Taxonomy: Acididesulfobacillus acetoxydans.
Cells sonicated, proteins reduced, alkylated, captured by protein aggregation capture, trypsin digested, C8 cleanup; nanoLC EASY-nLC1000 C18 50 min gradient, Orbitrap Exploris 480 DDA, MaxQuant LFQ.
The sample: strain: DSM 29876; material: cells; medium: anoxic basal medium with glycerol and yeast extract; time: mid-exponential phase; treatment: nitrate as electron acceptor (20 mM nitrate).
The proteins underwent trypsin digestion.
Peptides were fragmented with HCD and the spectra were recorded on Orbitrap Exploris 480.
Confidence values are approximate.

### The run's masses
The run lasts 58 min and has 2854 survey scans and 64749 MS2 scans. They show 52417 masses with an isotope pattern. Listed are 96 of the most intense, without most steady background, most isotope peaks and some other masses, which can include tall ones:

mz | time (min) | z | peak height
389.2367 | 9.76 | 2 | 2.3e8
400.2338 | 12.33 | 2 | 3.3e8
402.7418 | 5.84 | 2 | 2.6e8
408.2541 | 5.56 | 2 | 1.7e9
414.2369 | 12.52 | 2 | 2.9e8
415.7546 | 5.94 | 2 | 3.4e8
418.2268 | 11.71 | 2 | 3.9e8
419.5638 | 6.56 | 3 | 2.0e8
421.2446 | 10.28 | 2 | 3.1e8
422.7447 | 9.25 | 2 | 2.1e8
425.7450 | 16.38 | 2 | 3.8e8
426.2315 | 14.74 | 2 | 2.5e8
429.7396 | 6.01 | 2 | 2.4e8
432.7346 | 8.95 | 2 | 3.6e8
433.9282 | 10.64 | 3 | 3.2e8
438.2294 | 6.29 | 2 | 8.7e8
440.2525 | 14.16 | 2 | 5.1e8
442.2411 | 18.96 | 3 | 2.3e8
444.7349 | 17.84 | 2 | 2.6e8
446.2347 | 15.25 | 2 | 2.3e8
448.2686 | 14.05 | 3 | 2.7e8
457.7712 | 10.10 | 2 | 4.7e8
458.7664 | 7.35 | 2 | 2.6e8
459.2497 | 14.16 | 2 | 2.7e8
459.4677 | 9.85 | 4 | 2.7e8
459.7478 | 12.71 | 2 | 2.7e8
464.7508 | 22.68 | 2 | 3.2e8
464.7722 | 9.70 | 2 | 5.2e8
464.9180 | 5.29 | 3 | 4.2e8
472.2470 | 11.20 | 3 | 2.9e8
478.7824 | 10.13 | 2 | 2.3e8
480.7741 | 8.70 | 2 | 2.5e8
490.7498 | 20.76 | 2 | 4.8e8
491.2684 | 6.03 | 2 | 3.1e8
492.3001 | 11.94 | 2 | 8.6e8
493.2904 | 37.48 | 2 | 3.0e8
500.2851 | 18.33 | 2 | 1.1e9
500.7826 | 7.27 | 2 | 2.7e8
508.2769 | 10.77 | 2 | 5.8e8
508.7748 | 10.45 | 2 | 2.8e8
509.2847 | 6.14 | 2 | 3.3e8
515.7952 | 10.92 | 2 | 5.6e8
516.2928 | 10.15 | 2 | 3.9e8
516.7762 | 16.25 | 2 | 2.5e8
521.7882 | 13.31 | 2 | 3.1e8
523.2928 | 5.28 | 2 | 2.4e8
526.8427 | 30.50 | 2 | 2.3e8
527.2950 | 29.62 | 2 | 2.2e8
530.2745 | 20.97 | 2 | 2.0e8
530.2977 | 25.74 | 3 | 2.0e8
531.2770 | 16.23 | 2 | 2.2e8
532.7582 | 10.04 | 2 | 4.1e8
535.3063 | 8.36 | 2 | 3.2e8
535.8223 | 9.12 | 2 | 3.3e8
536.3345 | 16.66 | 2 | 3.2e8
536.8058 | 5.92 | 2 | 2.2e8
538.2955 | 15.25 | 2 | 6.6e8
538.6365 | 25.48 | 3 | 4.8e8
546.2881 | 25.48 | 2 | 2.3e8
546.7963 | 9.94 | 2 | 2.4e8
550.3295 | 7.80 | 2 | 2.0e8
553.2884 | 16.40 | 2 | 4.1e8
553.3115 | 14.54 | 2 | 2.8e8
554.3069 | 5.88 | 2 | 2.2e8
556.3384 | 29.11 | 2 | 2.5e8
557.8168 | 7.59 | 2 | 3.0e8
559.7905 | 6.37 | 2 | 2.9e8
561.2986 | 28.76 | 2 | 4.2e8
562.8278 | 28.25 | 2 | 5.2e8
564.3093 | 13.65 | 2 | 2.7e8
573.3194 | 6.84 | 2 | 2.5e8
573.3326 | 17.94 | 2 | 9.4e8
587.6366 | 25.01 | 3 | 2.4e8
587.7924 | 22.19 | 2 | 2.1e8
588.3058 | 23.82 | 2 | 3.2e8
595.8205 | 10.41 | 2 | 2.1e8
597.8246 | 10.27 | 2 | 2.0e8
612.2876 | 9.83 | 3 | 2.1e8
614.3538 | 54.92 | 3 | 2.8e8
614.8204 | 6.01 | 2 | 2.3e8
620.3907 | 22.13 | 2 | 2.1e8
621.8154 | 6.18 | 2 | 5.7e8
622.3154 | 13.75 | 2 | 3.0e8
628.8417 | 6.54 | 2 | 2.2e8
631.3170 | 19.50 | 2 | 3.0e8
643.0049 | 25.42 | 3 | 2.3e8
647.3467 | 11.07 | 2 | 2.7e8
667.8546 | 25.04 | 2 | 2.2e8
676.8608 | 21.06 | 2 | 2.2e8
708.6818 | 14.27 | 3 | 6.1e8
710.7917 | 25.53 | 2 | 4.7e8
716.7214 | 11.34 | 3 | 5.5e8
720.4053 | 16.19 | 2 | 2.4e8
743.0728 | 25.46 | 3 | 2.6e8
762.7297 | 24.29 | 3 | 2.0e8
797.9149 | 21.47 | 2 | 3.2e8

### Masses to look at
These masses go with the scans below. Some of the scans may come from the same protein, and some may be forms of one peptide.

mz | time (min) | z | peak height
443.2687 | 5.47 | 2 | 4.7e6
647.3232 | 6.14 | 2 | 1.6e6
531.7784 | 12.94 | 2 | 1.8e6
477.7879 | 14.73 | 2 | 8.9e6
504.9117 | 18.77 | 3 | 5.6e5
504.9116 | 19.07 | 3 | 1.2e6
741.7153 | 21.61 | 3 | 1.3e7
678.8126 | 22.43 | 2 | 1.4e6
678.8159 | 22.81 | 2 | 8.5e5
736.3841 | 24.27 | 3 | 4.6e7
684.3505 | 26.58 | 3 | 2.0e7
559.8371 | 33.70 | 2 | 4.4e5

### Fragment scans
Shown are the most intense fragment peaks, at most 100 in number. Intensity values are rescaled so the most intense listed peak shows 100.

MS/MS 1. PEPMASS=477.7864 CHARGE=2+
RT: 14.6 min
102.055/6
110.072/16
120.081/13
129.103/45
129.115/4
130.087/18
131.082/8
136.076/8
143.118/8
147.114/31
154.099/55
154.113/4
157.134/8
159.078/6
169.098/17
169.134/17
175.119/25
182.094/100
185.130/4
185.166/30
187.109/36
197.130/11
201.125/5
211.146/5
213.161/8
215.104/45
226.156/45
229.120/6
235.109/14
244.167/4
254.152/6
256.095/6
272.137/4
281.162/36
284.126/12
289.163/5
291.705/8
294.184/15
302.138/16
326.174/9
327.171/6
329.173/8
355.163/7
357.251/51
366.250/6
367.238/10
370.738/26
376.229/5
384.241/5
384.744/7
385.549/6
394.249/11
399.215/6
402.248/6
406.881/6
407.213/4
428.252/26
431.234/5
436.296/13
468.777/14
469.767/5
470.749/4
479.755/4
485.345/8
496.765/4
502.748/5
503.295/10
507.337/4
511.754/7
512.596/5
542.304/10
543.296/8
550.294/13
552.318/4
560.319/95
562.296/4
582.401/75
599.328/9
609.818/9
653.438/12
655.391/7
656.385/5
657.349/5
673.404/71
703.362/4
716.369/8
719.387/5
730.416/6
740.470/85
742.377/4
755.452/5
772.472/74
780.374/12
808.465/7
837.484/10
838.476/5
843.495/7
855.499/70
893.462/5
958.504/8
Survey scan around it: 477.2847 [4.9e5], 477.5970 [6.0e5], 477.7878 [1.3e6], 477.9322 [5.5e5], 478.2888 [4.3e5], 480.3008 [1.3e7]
Annotation: none
Possible sequences: not identified

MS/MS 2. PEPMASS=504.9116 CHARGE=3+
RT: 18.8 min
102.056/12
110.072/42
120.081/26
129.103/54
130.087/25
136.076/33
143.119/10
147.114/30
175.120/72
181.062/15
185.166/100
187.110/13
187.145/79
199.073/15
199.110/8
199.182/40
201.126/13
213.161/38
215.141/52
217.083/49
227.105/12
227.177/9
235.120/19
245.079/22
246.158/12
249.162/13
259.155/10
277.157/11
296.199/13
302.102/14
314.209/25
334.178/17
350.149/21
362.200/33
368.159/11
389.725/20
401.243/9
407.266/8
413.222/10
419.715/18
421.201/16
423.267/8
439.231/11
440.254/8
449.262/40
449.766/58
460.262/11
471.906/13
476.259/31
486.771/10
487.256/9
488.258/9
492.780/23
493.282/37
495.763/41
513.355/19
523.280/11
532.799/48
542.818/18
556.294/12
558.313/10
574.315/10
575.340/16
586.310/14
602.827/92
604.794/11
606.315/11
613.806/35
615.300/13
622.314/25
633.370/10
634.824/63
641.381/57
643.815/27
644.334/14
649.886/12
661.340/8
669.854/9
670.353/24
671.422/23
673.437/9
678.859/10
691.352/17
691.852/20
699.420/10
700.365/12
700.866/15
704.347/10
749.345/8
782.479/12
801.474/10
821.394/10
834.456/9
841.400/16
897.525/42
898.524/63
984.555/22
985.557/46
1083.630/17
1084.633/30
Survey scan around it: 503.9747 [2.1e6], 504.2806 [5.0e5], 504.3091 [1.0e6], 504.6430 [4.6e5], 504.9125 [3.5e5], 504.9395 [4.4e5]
Annotation:
  175.120 y1
  362.200 y6++
  419.715 y7++
  476.259 y8++
  532.799 y9++
  606.315 y10++
  634.824 y11++
  245.079 b2
  302.102 b3
  821.394 y7-NH3
  574.315 y10-CH4SO++
  602.827 y11-CH4SO++
  217.083 a2
  102.056 imm. E
  136.076 imm. Y
Possible sequences:
1) DEGM[Oxidation]LIDATYGRR | 99%
From: Putative regulatory protein DEACI_0134 (DEACI_0134, A0A8S0WQS7)
Probably mixed in: IVTIVSPESAPIKR/3 at m/z 503.97, with b2 213.161, b3 314.209, y4 513.355, y6 671.422, y8 897.525, y9 984.555

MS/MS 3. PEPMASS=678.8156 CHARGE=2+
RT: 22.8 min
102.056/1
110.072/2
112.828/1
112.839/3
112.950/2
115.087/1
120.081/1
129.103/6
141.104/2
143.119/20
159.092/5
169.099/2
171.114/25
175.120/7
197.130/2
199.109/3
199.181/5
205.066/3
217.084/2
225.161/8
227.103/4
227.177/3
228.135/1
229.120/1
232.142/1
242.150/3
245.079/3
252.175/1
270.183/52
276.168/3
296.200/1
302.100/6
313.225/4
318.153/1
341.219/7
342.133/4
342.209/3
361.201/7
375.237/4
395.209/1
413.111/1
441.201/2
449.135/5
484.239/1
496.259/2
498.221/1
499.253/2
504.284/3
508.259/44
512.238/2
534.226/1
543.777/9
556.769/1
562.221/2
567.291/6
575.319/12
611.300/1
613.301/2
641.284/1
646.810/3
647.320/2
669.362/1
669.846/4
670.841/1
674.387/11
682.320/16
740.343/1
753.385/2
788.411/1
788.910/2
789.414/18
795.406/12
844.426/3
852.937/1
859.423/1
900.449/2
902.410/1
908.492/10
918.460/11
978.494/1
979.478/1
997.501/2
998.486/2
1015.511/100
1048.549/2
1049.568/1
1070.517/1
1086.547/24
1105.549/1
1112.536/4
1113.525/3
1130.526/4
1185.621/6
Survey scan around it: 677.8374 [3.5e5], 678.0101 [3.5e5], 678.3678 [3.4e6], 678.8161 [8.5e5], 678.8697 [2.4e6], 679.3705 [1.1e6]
Relative to scan 2, this peptide measures about 156.10 Da lighter. Recurring here: that scan's b2, b3 and y1. Moved by the same mass, divided by the ion's charge: that scan's y11++ to 556.769 (y10++ here).
Annotation:
  175.120 y1
  232.142 y2
  395.209 y3
  496.259 y4
  567.291 y5
  682.320 y6
  795.406 y7
  908.492 y8
  1112.536 y10
  556.769 y10++
  245.079 b2
  302.100 b3
  449.135 b4
  562.221 b5
  1048.549 y10-CH4SO
  498.221 b5-CH4SO
  217.084 a2
  534.226 a5
  646.810 precursor-CH4SO++
  102.056 imm. E
Possible sequences:
1) DEGM[Oxidation]LIDATYGR | 90%
From: Putative regulatory protein DEACI_0134 (DEACI_0134, A0A8S0WQS7)
Probably mixed in: GIVAPEDVAEVTR/2 at m/z 678.36, with b2 171.114, b3 270.183, y2 276.168, b4 341.219, y3 375.237, y4 504.284, y5 575.319, y6 674.387, y7 789.414, y8 918.460, y9 1015.511, y10 1086.547, y11 1185.621

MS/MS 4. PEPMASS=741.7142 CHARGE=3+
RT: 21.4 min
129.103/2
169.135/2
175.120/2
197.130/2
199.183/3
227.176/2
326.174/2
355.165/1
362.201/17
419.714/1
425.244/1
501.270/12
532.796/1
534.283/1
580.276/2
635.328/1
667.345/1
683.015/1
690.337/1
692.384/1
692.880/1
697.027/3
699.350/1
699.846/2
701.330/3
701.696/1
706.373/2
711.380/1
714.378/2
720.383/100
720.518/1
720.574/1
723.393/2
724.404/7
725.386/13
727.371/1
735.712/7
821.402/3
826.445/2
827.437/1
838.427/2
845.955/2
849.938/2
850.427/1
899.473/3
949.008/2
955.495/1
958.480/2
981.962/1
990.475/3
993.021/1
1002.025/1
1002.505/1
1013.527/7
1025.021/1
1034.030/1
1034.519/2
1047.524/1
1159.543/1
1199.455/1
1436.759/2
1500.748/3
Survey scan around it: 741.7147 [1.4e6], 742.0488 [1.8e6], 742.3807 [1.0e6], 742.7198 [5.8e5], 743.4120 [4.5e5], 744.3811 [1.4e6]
Relative to scan 2, this peptide measures about 710.41 Da heavier. Shared peaks include that scan's y1, y6++, y7++ and y9++. Shifted by that mass: that scan's b2 to 955.495 (b8 here).
Annotation:
  175.120 y1
  723.393 y6
  362.201 y6++
  838.427 y7
  419.714 y7++
  532.796 y9++
  699.350 y12++
  227.176 b2
  826.445 b7
  955.495 b8
  1159.543 b10
  580.276 b10++
  1500.748 b13
  1025.021 b18++
  534.283 y4-NH3
  635.328 y5-NH3
  706.373 y6-NH3
  821.402 y7-NH3
  690.337 y12-H2O++
  990.475 y17-NH3++
  199.183 a2
  720.383 precursor-CH4SO+++
  735.712 precursor-H2O+++
  699.846 y12++ M+1
Possible sequences:
1) IIQEARDEGM[Oxidation]LIDATYGRR | 90%
From: Putative regulatory protein DEACI_0134 (DEACI_0134, A0A8S0WQS7)

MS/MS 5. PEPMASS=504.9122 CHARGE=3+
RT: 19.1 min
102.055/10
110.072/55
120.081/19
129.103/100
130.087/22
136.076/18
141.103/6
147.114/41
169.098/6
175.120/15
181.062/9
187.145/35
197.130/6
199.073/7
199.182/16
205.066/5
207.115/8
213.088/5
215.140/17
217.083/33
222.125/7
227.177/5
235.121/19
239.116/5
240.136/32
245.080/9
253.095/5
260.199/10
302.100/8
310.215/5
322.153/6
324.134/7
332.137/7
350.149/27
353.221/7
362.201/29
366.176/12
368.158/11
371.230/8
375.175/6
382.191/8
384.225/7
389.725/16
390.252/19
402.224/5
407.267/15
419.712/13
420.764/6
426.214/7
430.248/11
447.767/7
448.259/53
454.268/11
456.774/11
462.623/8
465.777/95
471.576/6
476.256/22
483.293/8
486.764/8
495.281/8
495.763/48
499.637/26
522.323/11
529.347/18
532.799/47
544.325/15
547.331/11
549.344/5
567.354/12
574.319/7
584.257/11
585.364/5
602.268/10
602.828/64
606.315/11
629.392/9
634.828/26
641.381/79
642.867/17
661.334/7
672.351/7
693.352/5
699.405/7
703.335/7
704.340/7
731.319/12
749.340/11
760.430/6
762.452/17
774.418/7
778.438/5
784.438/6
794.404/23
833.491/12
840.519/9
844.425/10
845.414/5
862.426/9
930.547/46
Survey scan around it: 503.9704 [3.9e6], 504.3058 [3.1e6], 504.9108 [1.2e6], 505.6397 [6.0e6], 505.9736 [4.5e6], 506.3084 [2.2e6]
Same precursor as scan 2 and at about the same time. Shared peaks include scan 2's b3, y1, y6++, y7++, y8++, y9++, y10++ and y11++.
Annotation:
  175.120 y1
  362.201 y6++
  419.712 y7++
  476.256 y8++
  532.799 y9++
  606.315 y10++
  634.828 y11++
  245.080 b2
  302.100 b3
  574.319 y10-CH4SO++
  602.828 y11-CH4SO++
  217.083 a2
  102.055 imm. E
  136.076 imm. Y
Possible sequences:
1) DEGM[Oxidation]LIDATYGRR | 90%
From: Putative regulatory protein DEACI_0134 (DEACI_0134, A0A8S0WQS7)
Probably mixed in: EKITIPASKVPGFK/3 at m/z 505.64, with y1 147.114, b3 371.230, y4 448.259, y5 547.331, b5 585.364, y7 762.452, y8 833.491, y9 930.547

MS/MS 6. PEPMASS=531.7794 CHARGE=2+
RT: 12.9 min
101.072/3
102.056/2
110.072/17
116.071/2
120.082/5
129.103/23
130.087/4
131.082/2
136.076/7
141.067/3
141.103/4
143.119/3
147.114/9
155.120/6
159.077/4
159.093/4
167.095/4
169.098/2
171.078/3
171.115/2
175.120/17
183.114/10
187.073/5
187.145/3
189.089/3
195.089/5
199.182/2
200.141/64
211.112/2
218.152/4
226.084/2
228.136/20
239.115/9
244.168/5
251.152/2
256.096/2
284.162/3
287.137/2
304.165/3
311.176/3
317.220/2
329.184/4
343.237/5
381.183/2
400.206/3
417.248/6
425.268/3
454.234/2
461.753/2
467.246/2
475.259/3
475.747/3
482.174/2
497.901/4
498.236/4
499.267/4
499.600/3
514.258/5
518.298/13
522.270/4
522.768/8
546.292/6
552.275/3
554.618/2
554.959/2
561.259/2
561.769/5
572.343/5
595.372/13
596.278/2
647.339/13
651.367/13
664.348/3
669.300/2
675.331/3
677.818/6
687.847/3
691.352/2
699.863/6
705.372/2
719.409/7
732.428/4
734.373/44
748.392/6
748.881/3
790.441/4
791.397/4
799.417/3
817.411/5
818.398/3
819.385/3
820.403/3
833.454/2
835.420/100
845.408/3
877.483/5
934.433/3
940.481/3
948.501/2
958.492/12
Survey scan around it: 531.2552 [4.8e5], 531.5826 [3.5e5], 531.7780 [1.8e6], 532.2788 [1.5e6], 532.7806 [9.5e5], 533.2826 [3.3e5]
Annotation:
  175.120 y1
  304.165 y2
  417.248 y3
  546.292 y4
  647.339 y5
  734.373 y6
  835.420 y7
  948.501 y8
  228.136 b2
  329.184 b3
  287.137 y2-NH3
  817.411 y7-H2O
  818.398 y7-NH3
  311.176 b3-H2O
  200.141 a2
  522.768 precursor-H2O++
  171.078 int TS-H2O
  189.089 int TS
  102.056 imm. E
Possible sequences:
1) NLTSTELER | 99%
From: Six-hairpin glycosidase (DEACI_2447, A0A8S0W3K3)
Probably mixed in: GESAFGTAPVK/2 at m/z 532.28, with y1 147.114, b2 187.073, y3 343.237, y6 572.343, y7 719.409, y9 877.483

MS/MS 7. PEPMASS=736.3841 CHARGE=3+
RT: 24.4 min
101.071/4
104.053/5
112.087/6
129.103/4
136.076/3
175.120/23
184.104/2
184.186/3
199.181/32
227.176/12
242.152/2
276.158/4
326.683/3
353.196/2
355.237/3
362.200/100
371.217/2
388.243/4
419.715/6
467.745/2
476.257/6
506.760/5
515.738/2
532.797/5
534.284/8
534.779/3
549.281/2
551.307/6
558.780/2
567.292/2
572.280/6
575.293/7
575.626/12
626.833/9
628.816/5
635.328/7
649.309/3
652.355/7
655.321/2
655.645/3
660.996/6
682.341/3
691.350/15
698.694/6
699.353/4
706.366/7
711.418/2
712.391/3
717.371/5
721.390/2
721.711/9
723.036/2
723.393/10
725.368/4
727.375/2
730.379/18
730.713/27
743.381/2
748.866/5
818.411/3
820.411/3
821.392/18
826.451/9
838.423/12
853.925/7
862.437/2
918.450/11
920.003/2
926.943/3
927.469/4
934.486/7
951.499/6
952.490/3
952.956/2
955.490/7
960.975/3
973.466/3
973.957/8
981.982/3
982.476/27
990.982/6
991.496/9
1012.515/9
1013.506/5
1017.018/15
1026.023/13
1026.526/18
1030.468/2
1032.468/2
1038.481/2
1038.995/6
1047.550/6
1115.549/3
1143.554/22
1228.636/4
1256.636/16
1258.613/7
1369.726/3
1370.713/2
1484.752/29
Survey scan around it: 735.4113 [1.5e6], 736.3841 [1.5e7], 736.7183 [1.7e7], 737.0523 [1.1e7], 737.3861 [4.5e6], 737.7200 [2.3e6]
Relative to scan 4, this peptide measures about 15.99 Da lighter. Shared peaks include that scan's b7, b8, y1, y6, y6++, y7, y7++ and y9++. Shifted by that mass, divided by the ion's charge: scan 4's b10 to 1143.554, b10++ to 572.280, b13 to 1484.752, b18++ to 1017.018, y12++ to 691.350.
Annotation:
  175.120 y1
  388.243 y3
  551.307 y4
  276.158 y4++
  652.355 y5
  326.683 y5++
  723.393 y6
  362.200 y6++
  838.423 y7
  419.715 y7++
  951.499 y8
  476.257 y8++
  532.797 y9++
  626.833 y11++
  691.350 y12++
  748.866 y13++
  862.437 y15++
  990.982 y17++
  660.996 y17+++
  227.176 b2
  355.237 b3
  711.418 b6
  826.451 b7
  955.490 b8
  1012.515 b9
  506.760 b9++
  1143.554 b10
  572.280 b10++
  1256.636 b11
  628.816 b11++
  1369.726 b12
  1484.752 b13
  1017.018 b18++
  371.217 y3-NH3
  534.284 y4-NH3
  635.328 y5-NH3
  706.366 y6-NH3
  353.196 y6-H2O++
  820.411 y7-H2O
  821.392 y7-NH3
  934.486 y8-NH3
  467.745 y8-NH3++
  682.341 y12-H2O++
  818.411 y14-NH3++
  853.925 y15-NH3++
  918.450 y16-NH3++
  981.982 y17-H2O++
  982.476 y17-NH3++
  199.181 a2
  1228.636 a11
  730.379 precursor-H2O+++
  730.713 precursor-NH3+++
  242.152 int IQ
  101.071 imm. Q
  104.053 imm. M
  112.087 imm. R-NH3
  136.076 imm. Y
Possible sequences:
1) IIQEARDEGMLIDATYGRR | 99%
From: Putative regulatory protein DEACI_0134 (DEACI_0134, A0A8S0WQS7)

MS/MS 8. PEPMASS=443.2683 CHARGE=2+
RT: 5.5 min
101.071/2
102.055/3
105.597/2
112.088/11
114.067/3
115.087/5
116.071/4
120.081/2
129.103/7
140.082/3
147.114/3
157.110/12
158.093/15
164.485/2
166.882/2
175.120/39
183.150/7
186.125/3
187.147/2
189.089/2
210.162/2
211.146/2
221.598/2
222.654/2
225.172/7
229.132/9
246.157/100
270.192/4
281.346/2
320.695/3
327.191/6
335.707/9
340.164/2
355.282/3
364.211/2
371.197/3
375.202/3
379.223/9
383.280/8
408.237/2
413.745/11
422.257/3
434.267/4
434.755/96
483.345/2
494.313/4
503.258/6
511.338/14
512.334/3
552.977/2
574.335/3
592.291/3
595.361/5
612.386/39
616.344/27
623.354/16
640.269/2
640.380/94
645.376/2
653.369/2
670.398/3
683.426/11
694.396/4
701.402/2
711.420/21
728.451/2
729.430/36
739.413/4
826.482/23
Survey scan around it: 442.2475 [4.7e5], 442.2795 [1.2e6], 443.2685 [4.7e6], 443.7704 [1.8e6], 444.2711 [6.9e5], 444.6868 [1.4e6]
Annotation:
  175.120 y1
  246.157 y2
  375.202 y3
  503.258 y4
  616.344 y5
  729.430 y6
  270.192 b2
  383.280 b3
  511.338 b4
  640.380 b5
  320.695 b5++
  711.420 b6
  157.110 y1-H2O
  158.093 y1-NH3
  229.132 y2-NH3
  494.313 b4-NH3
  623.354 b5-NH3
  694.396 b6-NH3
  355.282 a3
  483.345 a4
  612.386 a5
  683.426 a6
  434.267 precursor-H2O++
  434.755 precursor-NH3++
  371.197 int IQE
  101.071 imm. Q
  102.055 imm. E
  112.088 imm. R-NH3
Possible sequences:
1) RIIQEAR | 99%
From: Putative regulatory protein DEACI_0134 (DEACI_0134, A0A8S0WQS7)

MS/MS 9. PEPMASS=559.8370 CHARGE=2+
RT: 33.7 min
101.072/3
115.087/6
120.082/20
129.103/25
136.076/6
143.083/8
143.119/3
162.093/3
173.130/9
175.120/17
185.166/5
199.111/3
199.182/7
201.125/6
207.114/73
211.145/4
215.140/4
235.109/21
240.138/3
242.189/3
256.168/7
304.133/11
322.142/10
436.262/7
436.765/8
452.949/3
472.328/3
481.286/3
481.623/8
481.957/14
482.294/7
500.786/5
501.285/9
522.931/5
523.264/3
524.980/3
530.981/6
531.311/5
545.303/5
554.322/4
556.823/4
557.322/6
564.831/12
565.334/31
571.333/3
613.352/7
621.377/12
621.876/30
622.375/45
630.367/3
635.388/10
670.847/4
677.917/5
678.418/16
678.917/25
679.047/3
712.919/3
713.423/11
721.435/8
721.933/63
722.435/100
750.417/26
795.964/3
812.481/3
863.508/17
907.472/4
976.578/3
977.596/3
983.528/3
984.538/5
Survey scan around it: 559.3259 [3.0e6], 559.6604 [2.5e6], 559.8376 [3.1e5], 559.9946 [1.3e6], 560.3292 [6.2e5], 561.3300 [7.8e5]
Annotation:
  175.120 y1
  472.328 y4
  635.388 y5
  750.417 y6
  863.508 y7
  976.578 y8
  143.083 b2
  256.168 b3
  115.087 a2
  136.076 imm. Y
Possible sequences:
1) AALLDYALLR | 90%
From: Uncharacterized protein (DEACI_1542, A0A8S0W880)

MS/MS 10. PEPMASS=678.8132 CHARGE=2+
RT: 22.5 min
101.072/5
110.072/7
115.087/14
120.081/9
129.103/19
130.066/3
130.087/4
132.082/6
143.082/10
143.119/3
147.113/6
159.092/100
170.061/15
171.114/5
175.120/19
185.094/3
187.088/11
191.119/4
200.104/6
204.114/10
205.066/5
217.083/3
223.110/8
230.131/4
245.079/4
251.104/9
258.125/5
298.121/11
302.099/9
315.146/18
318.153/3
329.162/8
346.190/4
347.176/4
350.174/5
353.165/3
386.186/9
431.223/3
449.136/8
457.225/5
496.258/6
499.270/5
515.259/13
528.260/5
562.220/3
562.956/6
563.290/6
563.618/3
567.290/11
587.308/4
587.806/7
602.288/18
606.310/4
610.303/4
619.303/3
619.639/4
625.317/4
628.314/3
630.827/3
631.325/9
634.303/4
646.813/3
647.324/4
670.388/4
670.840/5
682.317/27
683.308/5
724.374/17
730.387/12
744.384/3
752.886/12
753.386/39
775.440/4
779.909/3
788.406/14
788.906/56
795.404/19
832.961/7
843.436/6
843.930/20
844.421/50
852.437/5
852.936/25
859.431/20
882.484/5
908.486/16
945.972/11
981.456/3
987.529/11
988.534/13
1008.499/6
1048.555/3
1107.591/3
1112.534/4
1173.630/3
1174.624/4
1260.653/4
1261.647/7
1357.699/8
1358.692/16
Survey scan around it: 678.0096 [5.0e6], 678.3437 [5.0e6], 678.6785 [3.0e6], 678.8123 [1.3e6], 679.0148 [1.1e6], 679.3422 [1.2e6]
Same precursor as scan 3 and at about the same time. The peaks in common include that scan's b5, y1, y4, y5, y6, y7, y8 and y10.
Annotation:
  175.120 y1
  496.258 y4
  567.290 y5
  682.317 y6
  795.404 y7
  908.486 y8
  528.260 y9++
  1112.534 y10
  245.079 b2
  302.099 b3
  449.136 b4
  562.220 b5
  217.083 a2
  646.813 precursor-CH4SO++
Possible sequences:
1) DEGM[Oxidation]LIDATYGR | 90%
From: Putative regulatory protein DEACI_0134 (DEACI_0134, A0A8S0WQS7)
Probably mixed in: AAWQAFPSWKEKSPQDR/3 at m/z 678.00, with b2 143.082, b3 329.162, y4 515.259, y5 602.288, y6 730.387, y7 859.431, y8 987.529, y11 1357.699

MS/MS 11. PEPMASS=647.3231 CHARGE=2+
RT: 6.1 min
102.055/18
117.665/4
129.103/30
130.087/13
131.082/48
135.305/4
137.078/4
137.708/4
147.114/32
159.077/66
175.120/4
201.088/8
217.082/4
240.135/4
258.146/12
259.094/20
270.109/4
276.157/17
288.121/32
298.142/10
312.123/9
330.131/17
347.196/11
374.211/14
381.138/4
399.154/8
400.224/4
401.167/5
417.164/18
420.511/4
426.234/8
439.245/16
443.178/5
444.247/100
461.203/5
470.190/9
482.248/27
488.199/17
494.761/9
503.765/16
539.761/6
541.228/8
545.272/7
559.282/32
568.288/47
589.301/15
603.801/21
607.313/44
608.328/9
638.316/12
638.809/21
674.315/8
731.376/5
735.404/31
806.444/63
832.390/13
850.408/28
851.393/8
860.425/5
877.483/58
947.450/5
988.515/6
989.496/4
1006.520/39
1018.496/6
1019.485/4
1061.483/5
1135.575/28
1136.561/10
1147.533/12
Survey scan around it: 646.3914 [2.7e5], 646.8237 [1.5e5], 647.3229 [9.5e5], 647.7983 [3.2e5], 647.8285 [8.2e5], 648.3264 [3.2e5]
Annotation:
  147.114 y1
  276.157 y2
  347.196 y3
  444.247 y4
  607.313 y5
  735.404 y6
  806.444 y7
  877.483 y8
  439.245 y8++
  1006.520 y9
  503.765 y9++
  1135.575 y10
  568.288 y10++
  603.801 y11++
  159.077 b2
  288.121 b3
  417.164 b4
  488.199 b5
  947.450 b9
  1018.496 b10
  1147.533 b11
  129.103 y1-H2O
  130.087 y1-NH3
  258.146 y2-H2O
  426.234 y4-H2O
  589.301 y5-H2O
  988.515 y9-H2O
  989.496 y9-NH3
  494.761 y9-H2O++
  559.282 y10-H2O++
  270.109 b3-H2O
  399.154 b4-H2O
  470.190 b5-H2O
  541.228 b6-H2O
  832.390 b8-H2O
  131.082 a2
  638.316 precursor-H2O++
  638.809 precursor-NH3++
  201.088 int AE
  259.094 int EE
  298.142 int PAE
  312.123 int AEE-H2O
  330.131 int AEE
  400.224 int EAAK
  401.167 int AEEA
  461.203 int YPAE
  102.055 imm. E
Possible sequences:
1) SAEEAAKYPAEK | 99%
From: Uncharacterized ArCR, COG2043 (DEACI_1328, A0A8S0Y2D8)

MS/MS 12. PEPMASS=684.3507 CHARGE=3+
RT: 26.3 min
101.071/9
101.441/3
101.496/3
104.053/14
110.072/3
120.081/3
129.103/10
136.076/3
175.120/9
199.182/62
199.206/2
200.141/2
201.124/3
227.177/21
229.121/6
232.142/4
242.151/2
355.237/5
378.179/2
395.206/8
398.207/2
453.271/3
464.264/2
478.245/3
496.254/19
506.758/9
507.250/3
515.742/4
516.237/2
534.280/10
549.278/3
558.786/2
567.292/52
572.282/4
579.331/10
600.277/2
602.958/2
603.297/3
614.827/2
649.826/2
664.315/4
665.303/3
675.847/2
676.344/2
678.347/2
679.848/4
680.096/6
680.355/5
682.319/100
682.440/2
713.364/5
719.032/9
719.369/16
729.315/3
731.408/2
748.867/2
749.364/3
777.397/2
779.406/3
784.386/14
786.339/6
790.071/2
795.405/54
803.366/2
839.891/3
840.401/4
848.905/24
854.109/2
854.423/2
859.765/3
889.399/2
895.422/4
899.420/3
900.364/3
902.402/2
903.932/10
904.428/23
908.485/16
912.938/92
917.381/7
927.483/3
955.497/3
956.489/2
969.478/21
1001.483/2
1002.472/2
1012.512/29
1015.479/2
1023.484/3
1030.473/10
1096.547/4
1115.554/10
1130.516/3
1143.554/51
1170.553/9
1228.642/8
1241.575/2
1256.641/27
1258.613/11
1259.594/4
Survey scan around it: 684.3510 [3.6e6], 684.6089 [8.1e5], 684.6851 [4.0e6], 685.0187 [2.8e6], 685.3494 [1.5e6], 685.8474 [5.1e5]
Compared with scan 7, this peptide measures about 156.10 Da lighter. Recurring here: that scan's b3, b8, b9, b9++, b10, b10++, b11 and y1. Moved by the same mass: scan 7's y3 to 232.142 (y2 here), y4 to 395.206 (y3 here), y5 to 496.254 (y4 here), y6 to 567.292 (y5 here), y7 to 682.319 (y6 here).
Annotation:
  175.120 y1
  232.142 y2
  395.206 y3
  496.254 y4
  567.292 y5
  682.319 y6
  795.405 y7
  398.207 y7++
  908.485 y8
  1096.547 y10
  748.867 y13++
  784.386 y14++
  848.905 y15++
  912.938 y16++
  969.478 y17++
  227.177 b2
  355.237 b3
  955.497 b8
  478.245 b8++
  1012.512 b9
  506.758 b9++
  1143.554 b10
  572.282 b10++
  1256.641 b11
  378.179 y3-NH3
  549.278 y5-H2O
  664.315 y6-H2O
  777.397 y7-H2O
  840.401 y15-NH3++
  903.932 y16-H2O++
  904.428 y16-NH3++
  199.182 a2
  1115.554 a10
  1228.642 a11
  678.347 precursor-H2O+++
  201.124 int ID-CO
  229.121 int ID
  242.151 int IQ
  101.071 imm. Q
  104.053 imm. M
  136.076 imm. Y
  749.364 y13++ M+1
Possible sequences:
1) IIQEARDEGMLIDATYGR | 99%
From: Putative regulatory protein DEACI_0134 (DEACI_0134, A0A8S0WQS7)
Probably mixed in: AKFDETVDAAFR/2 at m/z 685.34, with b2 200.141, y4 464.264, y7 779.406, y9 1023.484, y10 1170.553

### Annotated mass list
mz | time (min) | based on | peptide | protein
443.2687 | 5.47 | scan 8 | RIIQEAR | Putative regulatory protein DEACI_0134 (A0A8S0WQS7)
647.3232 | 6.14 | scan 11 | SAEEAAKYPAEK | Uncharacterized ArCR, COG2043 (A0A8S0Y2D8)
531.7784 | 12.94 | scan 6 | NLTSTELER | Six-hairpin glycosidase (A0A8S0W3K3)
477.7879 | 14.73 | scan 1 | no label | -
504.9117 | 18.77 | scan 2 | DEGM[Oxidation]LIDATYGRR | Putative regulatory protein DEACI_0134 (A0A8S0WQS7)
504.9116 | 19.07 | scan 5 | DEGM[Oxidation]LIDATYGRR | Putative regulatory protein DEACI_0134 (A0A8S0WQS7)
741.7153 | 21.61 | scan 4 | IIQEARDEGM[Oxidation]LIDATYGRR | Putative regulatory protein DEACI_0134 (A0A8S0WQS7)
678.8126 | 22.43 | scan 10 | DEGM[Oxidation]LIDATYGR | Putative regulatory protein DEACI_0134 (A0A8S0WQS7)
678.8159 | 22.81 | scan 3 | DEGM[Oxidation]LIDATYGR | Putative regulatory protein DEACI_0134 (A0A8S0WQS7)
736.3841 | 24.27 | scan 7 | IIQEARDEGMLIDATYGRR | Putative regulatory protein DEACI_0134 (A0A8S0WQS7)
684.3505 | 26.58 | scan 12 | IIQEARDEGMLIDATYGR | Putative regulatory protein DEACI_0134 (A0A8S0WQS7)
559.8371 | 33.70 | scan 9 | AALLDYALLR | Uncharacterized protein (A0A8S0W880)

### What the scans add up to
- Scans 2, 3, 4, 5, 7, 8, 10 and 12: 5 peptides of Putative regulatory protein DEACI_0134 (DEACI_0134, A0A8S0WQS7). These scans cover residues 32-51 of its 91 residues.